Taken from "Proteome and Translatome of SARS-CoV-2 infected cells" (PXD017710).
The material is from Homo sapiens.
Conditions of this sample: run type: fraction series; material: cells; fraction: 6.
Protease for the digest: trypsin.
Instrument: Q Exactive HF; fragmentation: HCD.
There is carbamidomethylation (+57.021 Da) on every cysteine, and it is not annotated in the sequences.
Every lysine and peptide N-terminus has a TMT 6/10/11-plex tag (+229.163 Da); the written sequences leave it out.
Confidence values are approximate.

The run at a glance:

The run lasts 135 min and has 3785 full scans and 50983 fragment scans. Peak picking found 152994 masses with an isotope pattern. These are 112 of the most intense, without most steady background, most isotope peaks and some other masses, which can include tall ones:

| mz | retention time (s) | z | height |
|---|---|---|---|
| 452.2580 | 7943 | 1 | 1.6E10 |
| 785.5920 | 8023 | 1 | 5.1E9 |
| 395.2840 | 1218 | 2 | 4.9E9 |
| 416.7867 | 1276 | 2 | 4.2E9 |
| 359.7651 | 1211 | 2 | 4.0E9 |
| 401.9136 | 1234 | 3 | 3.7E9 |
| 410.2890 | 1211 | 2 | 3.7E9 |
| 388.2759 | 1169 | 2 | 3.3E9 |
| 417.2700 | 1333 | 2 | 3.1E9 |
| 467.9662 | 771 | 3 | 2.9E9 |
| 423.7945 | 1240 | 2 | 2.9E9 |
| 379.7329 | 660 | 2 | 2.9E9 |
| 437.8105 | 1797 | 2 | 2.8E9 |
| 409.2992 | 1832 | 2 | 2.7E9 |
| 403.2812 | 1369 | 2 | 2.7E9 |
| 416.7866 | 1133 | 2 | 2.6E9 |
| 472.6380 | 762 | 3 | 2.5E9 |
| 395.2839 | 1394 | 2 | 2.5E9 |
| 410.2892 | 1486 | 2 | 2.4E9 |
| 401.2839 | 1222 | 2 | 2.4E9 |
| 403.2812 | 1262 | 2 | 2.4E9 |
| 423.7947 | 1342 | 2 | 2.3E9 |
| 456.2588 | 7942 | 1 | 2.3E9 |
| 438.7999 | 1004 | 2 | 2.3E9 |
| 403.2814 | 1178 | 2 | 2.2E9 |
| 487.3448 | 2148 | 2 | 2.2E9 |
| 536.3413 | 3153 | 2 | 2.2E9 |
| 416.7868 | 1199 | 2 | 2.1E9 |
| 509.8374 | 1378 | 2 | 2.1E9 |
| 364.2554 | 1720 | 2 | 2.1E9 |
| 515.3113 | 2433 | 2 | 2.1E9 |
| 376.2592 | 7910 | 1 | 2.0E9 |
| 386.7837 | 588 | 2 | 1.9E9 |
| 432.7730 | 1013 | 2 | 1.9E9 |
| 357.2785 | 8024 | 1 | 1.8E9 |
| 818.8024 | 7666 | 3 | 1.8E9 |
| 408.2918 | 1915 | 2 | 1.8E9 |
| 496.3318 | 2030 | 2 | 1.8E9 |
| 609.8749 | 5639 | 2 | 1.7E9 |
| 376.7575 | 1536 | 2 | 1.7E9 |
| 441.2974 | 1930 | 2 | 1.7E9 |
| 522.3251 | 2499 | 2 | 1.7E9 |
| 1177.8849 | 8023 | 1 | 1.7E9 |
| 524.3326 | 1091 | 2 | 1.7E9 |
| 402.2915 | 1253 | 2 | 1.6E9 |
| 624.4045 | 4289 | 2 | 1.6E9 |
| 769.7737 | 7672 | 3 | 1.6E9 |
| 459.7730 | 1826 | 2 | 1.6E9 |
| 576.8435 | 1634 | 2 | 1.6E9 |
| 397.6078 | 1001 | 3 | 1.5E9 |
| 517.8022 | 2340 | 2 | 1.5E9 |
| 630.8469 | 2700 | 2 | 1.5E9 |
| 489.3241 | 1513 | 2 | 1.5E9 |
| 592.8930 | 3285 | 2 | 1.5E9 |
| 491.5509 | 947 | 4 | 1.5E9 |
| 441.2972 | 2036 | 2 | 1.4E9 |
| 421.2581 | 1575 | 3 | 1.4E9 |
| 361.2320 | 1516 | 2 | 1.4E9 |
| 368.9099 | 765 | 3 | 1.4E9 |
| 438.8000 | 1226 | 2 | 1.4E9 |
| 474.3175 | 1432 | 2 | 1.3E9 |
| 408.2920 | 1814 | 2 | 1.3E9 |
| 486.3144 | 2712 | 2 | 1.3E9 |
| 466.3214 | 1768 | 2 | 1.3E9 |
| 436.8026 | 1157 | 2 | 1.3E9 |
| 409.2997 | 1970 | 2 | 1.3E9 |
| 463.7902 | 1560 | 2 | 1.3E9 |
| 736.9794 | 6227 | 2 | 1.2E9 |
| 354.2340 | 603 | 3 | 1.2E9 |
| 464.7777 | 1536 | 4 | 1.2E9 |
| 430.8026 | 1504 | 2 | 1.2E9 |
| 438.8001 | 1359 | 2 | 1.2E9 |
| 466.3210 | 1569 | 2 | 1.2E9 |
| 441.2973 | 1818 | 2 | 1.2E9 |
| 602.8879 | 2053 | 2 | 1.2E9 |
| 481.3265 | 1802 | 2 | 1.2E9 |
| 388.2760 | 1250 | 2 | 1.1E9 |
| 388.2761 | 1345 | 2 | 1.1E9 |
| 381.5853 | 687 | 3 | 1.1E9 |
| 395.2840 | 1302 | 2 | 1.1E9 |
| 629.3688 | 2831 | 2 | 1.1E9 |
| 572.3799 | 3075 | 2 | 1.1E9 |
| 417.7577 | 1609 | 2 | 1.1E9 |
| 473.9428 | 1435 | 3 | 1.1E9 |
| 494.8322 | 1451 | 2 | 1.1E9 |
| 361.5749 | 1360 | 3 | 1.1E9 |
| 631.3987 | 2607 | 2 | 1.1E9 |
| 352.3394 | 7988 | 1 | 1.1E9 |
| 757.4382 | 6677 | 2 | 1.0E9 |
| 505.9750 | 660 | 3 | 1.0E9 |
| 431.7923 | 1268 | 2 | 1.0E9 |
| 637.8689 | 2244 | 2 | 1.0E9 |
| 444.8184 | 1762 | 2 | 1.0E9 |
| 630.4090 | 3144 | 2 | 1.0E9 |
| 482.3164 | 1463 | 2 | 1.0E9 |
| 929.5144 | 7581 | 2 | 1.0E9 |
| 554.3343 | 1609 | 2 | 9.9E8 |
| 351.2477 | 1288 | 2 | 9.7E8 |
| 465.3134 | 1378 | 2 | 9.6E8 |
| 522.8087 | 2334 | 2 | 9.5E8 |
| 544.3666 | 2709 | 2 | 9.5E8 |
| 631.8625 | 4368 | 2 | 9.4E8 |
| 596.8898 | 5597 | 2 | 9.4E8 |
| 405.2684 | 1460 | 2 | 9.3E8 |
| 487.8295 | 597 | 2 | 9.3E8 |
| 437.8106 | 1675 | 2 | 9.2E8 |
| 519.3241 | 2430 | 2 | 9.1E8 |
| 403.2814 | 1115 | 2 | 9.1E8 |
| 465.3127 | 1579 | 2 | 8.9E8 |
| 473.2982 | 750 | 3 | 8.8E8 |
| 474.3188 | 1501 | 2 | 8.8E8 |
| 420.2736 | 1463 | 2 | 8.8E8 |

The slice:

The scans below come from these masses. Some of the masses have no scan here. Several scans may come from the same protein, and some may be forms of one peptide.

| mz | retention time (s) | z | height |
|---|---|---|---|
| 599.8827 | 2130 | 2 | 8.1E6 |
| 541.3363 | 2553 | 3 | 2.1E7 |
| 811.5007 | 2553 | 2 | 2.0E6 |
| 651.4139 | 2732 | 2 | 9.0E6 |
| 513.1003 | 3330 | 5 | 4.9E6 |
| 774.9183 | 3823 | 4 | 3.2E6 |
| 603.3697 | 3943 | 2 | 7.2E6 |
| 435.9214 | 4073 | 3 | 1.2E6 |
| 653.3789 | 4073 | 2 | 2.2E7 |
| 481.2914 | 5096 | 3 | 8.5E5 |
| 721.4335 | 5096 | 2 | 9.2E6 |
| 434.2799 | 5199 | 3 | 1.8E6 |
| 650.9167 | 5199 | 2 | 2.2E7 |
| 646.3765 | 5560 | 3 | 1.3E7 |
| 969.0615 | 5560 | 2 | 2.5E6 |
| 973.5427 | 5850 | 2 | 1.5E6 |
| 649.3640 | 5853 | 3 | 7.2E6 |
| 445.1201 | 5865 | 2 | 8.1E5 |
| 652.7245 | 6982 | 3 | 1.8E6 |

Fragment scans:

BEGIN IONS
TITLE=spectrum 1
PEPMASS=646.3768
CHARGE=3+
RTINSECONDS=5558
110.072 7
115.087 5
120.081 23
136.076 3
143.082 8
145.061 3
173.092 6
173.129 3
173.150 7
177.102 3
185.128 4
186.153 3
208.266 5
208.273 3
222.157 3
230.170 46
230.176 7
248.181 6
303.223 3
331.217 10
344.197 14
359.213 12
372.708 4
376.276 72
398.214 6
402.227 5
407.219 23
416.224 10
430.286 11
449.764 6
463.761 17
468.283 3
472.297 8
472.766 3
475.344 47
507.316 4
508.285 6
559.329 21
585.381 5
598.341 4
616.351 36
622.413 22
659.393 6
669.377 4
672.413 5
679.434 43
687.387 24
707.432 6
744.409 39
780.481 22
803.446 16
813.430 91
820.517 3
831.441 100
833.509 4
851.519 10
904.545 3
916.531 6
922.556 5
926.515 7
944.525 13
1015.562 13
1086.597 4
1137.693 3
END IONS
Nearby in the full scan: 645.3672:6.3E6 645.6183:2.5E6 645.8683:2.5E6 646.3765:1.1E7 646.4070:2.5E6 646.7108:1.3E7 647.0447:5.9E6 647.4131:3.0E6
Annotated peaks: 115.087 is internal AA-CO, 120.081 is imm F, 143.082 is internal AA, 145.061 is internal GS, 173.092 is internal AT, 185.128 is internal IA, 230.170 is intact tag, 303.223 is a1, 331.217 is b1, 376.276 is y1, 430.286 is b2, 475.344 is y2, 559.329 is b3, 598.341 is b4-H2O, 616.351 is b4, 622.413 is y3, 659.393 is a5, 669.377 is b5-H2O, 679.434 is y4, 687.387 is b5, 744.409 is b6, 780.481 is y5, 803.446 is a7, 813.430 is b7-H2O, 831.441 is b7, 833.509 is y6-H2O, 851.519 is y6, 904.545 is y7-H2O, 916.531 is a8, 922.556 is y7, 926.515 is b8-H2O, 944.525 is b8, 1015.562 is b9, 1086.597 is b10
Top candidate: TVEGAGSIAAATGFVK
ID confidence: confident

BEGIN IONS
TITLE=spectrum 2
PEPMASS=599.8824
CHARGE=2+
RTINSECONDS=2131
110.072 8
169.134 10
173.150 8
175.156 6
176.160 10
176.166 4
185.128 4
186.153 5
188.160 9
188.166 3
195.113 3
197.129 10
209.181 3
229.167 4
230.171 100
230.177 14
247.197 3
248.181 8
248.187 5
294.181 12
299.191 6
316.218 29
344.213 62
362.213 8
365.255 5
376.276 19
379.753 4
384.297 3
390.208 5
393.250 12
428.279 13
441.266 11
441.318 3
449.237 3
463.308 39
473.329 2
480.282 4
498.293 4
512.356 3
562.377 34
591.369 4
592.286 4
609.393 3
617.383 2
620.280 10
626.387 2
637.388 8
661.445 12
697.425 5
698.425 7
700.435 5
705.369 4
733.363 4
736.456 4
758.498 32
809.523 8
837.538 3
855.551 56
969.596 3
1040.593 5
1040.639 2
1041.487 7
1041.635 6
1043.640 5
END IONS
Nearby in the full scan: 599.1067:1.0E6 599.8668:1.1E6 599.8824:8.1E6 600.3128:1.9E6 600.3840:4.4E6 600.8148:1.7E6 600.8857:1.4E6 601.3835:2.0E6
Annotated peaks: 169.134 is internal PV-CO, 195.113 is internal PP, 197.129 is internal PV, 230.171 is intact tag, 294.181 is internal PPV, 316.218 is a1, 344.213 is b1, 376.276 is y1, 379.753 is y5^2+, 393.250 is internal PPVV, 428.279 is y6^2+, 441.266 is b2, 463.308 is y2, 480.282 is internal PPVVS, 562.377 is y3, 591.369 is parent-NH3^2+, 609.393 is a4, 637.388 is b4, 661.445 is y4, 736.456 is b5, 758.498 is y5, 837.538 is y6-H2O, 855.551 is y6
Top candidate: NPPVVSK
ID confidence: confident

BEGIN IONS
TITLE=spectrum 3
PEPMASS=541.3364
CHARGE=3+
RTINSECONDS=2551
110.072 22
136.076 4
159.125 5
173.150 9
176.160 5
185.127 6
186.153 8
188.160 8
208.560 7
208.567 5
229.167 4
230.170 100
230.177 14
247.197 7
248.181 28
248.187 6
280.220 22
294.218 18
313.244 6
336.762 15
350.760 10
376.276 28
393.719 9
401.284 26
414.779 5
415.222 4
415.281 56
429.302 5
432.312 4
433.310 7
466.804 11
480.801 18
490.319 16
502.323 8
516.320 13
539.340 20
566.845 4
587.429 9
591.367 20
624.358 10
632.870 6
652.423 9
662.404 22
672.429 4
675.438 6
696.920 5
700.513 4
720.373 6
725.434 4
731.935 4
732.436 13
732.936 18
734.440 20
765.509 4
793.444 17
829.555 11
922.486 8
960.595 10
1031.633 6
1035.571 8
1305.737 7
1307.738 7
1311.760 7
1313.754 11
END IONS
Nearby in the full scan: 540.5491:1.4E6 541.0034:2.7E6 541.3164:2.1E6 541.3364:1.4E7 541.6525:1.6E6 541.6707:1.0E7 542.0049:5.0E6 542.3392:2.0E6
Annotated peaks: 230.170 is intact tag, 294.218 is b1^2+, 350.760 is b2^2+, 376.276 is y1, 415.281 is b3^2+, 480.801 is b4^2+, 490.319 is y2, 516.320 is b5^2+, 566.845 is b6^2+, 587.429 is b1, 591.367 is y3, 662.404 is y4, 700.513 is b2, 793.444 is y5, 829.555 is b3, 922.486 is y6, 960.595 is b4, 1031.633 is b5, 1035.571 is y7
Top candidate: KLEMATNK
ID confidence: confident

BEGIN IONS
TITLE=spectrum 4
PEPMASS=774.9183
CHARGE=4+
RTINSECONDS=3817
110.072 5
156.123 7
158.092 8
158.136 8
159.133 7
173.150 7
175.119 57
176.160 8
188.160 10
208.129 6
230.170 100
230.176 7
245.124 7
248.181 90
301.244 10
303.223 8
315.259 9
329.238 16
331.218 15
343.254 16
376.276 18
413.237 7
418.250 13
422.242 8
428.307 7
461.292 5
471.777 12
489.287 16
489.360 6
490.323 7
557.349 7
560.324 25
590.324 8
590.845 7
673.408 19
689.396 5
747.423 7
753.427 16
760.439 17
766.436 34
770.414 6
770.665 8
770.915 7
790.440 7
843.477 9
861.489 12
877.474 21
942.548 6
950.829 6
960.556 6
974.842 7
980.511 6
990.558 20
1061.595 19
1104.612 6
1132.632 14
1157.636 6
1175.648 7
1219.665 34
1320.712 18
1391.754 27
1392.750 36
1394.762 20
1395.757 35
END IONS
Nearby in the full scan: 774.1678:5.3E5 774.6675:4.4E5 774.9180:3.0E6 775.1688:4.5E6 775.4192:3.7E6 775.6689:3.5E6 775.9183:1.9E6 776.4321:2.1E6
Annotated peaks: none made
Top candidate: not identified
Part of the spectrum fits: TSAALSTVGSAISR, 2+, precursor 775.44. Ions: 175.119 is y1, 418.250 is b2, 489.287 is b3, 560.324 is b4, 590.324 is y6, 673.408 is b5, 689.396 is y7, 760.439 is b6, 790.440 is y8, 861.489 is b7, 877.474 is y9, 960.556 is b8, 990.558 is y10, 1061.595 is y11, 1104.612 is b10, 1132.632 is y12, 1175.648 is b11, 1219.665 is y13

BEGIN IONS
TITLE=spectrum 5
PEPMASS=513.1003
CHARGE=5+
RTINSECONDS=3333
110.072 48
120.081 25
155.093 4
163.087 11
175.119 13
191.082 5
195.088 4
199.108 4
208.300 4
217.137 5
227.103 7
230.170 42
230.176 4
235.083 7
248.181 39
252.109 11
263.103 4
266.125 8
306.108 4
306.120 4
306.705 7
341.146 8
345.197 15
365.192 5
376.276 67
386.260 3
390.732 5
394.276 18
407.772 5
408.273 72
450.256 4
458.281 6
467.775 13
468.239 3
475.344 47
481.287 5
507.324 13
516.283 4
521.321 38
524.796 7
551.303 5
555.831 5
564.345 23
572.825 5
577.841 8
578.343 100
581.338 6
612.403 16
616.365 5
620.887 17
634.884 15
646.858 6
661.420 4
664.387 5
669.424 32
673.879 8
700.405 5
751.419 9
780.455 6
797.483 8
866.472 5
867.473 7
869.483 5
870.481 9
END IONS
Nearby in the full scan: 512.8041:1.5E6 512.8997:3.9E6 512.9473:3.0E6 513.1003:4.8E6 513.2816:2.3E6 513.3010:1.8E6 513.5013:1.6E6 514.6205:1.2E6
Annotated peaks: none made
Top candidate: unassigned

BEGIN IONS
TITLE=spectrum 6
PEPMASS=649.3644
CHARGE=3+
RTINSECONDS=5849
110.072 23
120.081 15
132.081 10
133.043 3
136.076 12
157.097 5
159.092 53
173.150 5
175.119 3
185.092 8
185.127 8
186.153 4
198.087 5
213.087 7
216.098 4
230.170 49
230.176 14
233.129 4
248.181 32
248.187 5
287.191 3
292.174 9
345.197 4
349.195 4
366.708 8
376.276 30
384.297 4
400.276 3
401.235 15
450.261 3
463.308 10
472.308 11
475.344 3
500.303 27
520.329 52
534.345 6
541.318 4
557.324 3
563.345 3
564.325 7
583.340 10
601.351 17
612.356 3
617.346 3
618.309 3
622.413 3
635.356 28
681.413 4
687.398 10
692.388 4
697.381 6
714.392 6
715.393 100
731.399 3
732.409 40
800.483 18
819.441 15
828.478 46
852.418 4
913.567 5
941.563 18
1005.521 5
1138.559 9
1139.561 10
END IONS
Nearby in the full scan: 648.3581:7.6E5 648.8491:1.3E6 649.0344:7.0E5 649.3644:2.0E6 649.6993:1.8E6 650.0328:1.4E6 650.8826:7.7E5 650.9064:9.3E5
Annotated peaks: 157.097 is internal GV, 159.092 is imm W, 185.092 is internal SP, 198.087 is internal TN-H2O, 213.087 is internal PD, 216.098 is internal TN, 230.170 is intact tag, 287.191 is b1, 366.708 is y5^2+, 376.276 is y1, 401.235 is b3, 463.308 is y2, 472.308 is a4, 500.303 is b4, 520.329 is y3, 583.340 is b5-H2O, 601.351 is b5, 617.346 is y4-H2O, 635.356 is y4, 687.398 is a6, 697.381 is b6-H2O, 714.392 is y5-H2O, 715.393 is b6, 732.409 is y5, 800.483 is a7, 819.441 is y6, 828.478 is b7, 913.567 is a8, 941.563 is b8, 1005.521 is y7
Top candidate: GGGVTNLLWSPDGSK
ID confidence: confident

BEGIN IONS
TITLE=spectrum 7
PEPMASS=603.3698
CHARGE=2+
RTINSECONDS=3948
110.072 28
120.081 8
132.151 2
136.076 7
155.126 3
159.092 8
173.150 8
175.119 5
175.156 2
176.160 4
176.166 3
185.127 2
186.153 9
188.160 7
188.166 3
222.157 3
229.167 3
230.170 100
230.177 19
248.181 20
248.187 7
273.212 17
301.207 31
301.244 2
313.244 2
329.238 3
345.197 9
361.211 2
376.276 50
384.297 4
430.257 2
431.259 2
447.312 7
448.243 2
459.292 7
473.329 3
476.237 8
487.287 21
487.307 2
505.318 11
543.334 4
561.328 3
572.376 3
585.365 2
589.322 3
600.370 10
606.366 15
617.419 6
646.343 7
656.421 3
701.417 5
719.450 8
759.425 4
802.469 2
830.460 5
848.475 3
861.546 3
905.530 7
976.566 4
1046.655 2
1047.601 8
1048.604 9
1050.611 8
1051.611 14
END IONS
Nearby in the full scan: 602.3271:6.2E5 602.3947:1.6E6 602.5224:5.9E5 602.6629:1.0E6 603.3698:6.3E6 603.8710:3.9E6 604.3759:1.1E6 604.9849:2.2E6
Annotated peaks: 230.170 is intact tag, 345.197 is b1, 376.276 is y1, 447.312 is y2, 448.243 is a2, 476.237 is b2, 561.328 is a3, 589.322 is b3, 617.419 is y4, 646.343 is b4, 759.425 is b5, 802.469 is a6, 830.460 is b6, 861.546 is y6
Top candidate: DMIGIAK
ID confidence: confident

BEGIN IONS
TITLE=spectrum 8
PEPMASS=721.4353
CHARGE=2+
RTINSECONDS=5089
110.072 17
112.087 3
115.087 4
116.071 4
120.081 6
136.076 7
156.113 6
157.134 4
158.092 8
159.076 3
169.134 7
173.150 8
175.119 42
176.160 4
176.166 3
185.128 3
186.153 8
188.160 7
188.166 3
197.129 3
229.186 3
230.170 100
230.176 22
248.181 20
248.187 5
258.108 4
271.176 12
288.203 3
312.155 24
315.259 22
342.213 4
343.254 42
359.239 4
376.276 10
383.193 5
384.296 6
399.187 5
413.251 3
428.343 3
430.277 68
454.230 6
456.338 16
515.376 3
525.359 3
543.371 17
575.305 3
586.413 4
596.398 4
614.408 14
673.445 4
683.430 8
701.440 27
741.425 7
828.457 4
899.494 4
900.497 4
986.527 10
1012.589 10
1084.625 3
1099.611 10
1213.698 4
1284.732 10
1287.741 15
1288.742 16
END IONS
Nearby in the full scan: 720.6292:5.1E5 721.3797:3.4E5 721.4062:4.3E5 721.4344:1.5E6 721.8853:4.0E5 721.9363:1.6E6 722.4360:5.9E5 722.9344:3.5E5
Annotated peaks: 112.087 is imm R-NH3, 157.134 is internal AI-CO, 158.092 is y1-NH3, 159.076 is internal SA, 169.134 is internal PV-CO, 175.119 is y1, 185.128 is internal AI, 197.129 is internal PV, 230.170 is intact tag, 258.108 is internal DAA, 271.176 is y2-NH3, 288.203 is y2, 312.155 is internal PVD, 315.259 is a1, 342.213 is y3-NH3, 343.254 is b1, 359.239 is y3, 383.193 is internal PVDA, 399.187 is internal SPVD, 413.251 is y4-NH3, 428.343 is a2, 430.277 is y4, 454.230 is internal PVDAA, 456.338 is b2, 515.376 is a3, 525.359 is b3-H2O, 543.371 is b3, 586.413 is a4, 596.398 is b4-H2O, 614.408 is b4, 673.445 is a5, 683.430 is b5-H2O, 701.440 is b5, 741.425 is y7, 828.457 is y8, 899.494 is y9, 900.497 is y9 iso1, 986.527 is y10, 1012.589 is b8, 1099.611 is y11
Top candidate: LLSASPVDAAIR
ID confidence: confident

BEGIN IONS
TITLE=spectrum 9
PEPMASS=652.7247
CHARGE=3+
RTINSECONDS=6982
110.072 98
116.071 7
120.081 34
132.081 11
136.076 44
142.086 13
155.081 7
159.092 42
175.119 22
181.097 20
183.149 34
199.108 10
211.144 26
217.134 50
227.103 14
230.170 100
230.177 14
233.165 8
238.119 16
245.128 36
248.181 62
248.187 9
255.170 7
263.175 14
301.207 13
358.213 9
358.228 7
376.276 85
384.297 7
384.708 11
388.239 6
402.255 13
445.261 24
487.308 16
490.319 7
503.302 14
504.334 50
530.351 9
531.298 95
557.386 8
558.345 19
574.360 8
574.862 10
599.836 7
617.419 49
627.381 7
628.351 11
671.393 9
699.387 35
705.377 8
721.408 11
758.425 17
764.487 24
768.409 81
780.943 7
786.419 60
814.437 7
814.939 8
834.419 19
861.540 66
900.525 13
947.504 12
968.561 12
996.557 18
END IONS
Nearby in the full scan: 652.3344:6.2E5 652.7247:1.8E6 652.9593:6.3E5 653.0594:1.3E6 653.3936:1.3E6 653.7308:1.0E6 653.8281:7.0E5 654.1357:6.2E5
Annotated peaks: 120.081 is imm F, 183.149 is internal PL-CO, 199.108 is internal EP-CO, 211.144 is internal PL, 217.134 is internal PF-CO, 227.103 is internal EP, 230.170 is intact tag, 245.128 is internal PF, 301.207 is b1, 358.213 is internal PFL, 376.276 is y1, 402.255 is b2, 487.308 is y2-NH3, 503.302 is a3, 504.334 is y2, 531.298 is b3, 617.419 is y3, 628.351 is b4, 671.393 is a5, 699.387 is b5, 758.425 is a6, 764.487 is y4, 768.409 is b6-H2O, 786.419 is b6, 861.540 is y5, 968.561 is a8, 996.557 is b8
Top candidate: ATEPASPLVPFLQK
ID confidence: confident

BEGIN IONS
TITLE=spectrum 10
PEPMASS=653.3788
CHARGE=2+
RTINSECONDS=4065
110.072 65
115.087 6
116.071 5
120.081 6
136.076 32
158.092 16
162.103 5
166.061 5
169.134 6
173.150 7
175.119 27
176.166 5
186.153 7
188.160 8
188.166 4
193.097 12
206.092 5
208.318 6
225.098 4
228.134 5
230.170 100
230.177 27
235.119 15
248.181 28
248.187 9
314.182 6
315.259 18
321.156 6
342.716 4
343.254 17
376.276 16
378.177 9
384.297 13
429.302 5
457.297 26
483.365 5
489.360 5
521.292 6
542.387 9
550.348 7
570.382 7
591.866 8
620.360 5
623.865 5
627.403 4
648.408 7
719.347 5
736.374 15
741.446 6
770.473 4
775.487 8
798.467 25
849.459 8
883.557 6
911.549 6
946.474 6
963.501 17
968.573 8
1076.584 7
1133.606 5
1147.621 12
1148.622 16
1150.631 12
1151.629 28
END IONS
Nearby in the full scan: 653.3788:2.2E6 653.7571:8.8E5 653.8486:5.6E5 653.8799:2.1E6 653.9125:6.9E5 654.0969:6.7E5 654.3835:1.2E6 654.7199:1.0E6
Annotated peaks: 136.076 is imm Y, 158.092 is y1-NH3, 175.119 is y1, 228.134 is internal IGG, 230.170 is intact tag, 315.259 is a1, 321.156 is y2-NH3, 343.254 is b1, 378.177 is y3-NH3, 429.302 is a2, 457.297 is b2, 542.387 is a3, 570.382 is b3, 627.403 is b4, 719.347 is y8-NH3, 736.374 is y8, 741.446 is b6, 770.473 is a7, 798.467 is b7, 849.459 is y9, 883.557 is a8, 911.549 is b8, 946.474 is y10-NH3, 963.501 is y10, 968.573 is b9
Top candidate: LNIGGGGLGYR
ID confidence: confident

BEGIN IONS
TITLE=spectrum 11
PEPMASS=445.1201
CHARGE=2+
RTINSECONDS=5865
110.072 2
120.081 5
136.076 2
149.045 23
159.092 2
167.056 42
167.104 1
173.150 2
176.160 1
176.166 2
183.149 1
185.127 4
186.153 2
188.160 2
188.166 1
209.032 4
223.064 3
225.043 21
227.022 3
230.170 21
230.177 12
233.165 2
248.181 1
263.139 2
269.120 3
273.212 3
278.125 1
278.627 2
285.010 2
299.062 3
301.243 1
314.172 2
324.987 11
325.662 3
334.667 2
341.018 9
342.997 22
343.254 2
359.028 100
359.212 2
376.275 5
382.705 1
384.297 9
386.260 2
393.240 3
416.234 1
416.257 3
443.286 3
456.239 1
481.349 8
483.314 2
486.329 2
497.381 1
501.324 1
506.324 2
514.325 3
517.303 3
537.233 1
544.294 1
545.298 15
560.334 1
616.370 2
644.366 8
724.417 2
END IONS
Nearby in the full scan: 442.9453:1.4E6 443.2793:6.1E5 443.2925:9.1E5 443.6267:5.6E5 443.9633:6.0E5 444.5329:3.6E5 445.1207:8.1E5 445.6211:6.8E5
Annotated peaks: none made
Top candidate: unknown

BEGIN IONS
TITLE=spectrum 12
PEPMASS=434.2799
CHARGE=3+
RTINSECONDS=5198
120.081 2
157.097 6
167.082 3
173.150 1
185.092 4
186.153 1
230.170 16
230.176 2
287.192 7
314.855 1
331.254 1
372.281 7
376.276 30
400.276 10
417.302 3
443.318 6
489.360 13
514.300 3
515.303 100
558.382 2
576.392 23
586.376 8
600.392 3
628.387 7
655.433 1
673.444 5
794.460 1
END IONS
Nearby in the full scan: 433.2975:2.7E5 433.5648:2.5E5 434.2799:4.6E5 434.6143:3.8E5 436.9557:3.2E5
Annotated peaks: 157.097 is internal PS-CO, 167.082 is internal PS-H2O, 185.092 is internal PS, 230.170 is intact tag, 287.192 is b1, 372.281 is a2, 376.276 is y1, 400.276 is b2, 489.360 is y2, 515.303 is b3, 558.382 is y3-H2O, 576.392 is y3, 600.392 is a4, 628.387 is b4, 655.433 is y4-H2O, 673.444 is y4, 794.460 is b6-H2O
Top candidate: GLDIPSIK
ID confidence: confident

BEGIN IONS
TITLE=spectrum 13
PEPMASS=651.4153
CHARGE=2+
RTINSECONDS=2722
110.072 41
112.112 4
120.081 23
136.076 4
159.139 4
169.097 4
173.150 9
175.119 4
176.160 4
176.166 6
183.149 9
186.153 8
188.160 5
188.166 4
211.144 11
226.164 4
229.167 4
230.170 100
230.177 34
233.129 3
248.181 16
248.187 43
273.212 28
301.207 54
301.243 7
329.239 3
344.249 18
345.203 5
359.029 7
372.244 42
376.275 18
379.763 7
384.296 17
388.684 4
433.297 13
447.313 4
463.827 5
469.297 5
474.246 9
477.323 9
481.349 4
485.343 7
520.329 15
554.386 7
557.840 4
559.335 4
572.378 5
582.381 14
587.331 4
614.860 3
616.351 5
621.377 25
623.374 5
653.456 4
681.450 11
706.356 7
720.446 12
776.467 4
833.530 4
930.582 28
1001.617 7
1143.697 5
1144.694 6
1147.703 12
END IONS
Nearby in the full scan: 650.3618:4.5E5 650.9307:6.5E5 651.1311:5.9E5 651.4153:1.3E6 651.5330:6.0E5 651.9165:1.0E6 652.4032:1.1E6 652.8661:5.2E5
Annotated peaks: 230.170 is intact tag, 273.212 is a1, 301.207 is b1, 344.249 is a2, 372.244 is b2, 376.275 is y1, 433.297 is y2, 469.297 is b3, 520.329 is y3, 554.386 is a4, 582.381 is b4, 621.377 is y4, 653.456 is a5, 681.450 is b5, 720.446 is y5, 833.530 is y6, 930.582 is y7, 1001.617 is y8
Top candidate: AAPLVTSGK
ID confidence: confident

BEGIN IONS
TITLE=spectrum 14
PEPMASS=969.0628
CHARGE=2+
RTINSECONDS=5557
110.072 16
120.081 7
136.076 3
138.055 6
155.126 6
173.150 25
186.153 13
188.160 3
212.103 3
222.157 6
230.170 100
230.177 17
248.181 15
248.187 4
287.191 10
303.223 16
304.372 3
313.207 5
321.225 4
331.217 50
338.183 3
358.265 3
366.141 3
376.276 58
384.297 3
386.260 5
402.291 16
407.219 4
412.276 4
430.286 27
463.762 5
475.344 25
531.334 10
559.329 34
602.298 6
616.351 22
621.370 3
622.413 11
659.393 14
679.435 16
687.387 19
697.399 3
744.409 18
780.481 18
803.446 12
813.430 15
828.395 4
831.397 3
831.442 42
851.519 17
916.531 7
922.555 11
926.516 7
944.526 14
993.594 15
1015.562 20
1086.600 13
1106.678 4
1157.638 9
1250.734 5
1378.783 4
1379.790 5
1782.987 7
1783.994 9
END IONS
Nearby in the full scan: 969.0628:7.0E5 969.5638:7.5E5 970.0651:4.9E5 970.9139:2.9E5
The same neutral mass as scan 1, at another charge and at about the same time. Shared peaks include scan 1's b10, y1, y2, y3, y4, y5, y6 and y7.
Annotated peaks: 120.081 is imm F, 230.170 is intact tag, 303.223 is a1, 331.217 is b1, 358.265 is y1-H2O, 376.276 is y1, 402.291 is a2, 412.276 is b2-H2O, 430.286 is b2, 475.344 is y2, 531.334 is a3, 559.329 is b3, 616.351 is b4, 622.413 is y3, 659.393 is a5, 679.435 is y4, 687.387 is b5, 744.409 is b6, 780.481 is y5, 803.446 is a7, 813.430 is b7-H2O, 831.442 is b7, 851.519 is y6, 916.531 is a8, 922.555 is y7, 926.516 is b8-H2O, 944.526 is b8, 993.594 is y8, 1015.562 is b9, 1086.600 is b10, 1106.678 is y9, 1157.638 is b11, 1250.734 is y11, 1378.783 is y13, 1379.790 is y13 iso1
Top candidate: TVEGAGSIAAATGFVK
ID confidence: confident

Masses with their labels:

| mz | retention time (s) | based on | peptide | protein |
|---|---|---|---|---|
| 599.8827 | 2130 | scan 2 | NPPVVSK | EPHX2 |
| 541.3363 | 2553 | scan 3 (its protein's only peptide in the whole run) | KLEMATNK | SWAP70 (rests on one peptide) |
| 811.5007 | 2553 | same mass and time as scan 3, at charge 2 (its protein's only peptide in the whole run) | KLEMATNK | SWAP70 (rests on one peptide) |
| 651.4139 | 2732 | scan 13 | AAPLVTSGK | UBAP2 |
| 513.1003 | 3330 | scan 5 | no label | - |
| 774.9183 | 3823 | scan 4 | no label | - |
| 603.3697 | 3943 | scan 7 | DMIGIAK | DDX42 |
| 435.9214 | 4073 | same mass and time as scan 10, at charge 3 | LNIGGGGLGYR | DDX42 |
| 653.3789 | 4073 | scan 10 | LNIGGGGLGYR | DDX42 |
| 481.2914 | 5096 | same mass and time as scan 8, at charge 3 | LLSASPVDAAIR | AAAS |
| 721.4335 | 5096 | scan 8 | LLSASPVDAAIR | AAAS |
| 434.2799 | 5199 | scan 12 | GLDIPSIK | DDX42 |
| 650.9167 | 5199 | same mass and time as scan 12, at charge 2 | GLDIPSIK | DDX42 |
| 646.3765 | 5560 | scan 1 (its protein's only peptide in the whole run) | TVEGAGSIAAATGFVK | SNCA (rests on one peptide) |
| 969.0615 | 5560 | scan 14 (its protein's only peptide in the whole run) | TVEGAGSIAAATGFVK | SNCA (rests on one peptide) |
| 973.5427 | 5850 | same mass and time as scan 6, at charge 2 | GGGVTNLLWSPDGSK | AAAS |
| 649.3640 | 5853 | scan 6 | GGGVTNLLWSPDGSK | AAAS |
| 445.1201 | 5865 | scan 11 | no label | - |
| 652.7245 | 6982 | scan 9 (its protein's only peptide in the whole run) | ATEPASPLVPFLQK | SNX14 (rests on one peptide) |

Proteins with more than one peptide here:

- Scans 6 and 8: 2 peptides of Aladin (AAAS, Q9NRG9). These scans cover residues 259-270 and 287-301 of its 546 residues.
- Scans 7, 10 and 12: 3 peptides of ATP-dependent RNA helicase DDX42 (DDX42, Q86XP3). These scans cover residues 292-298, 561-568 and 651-661 of its 938 residues.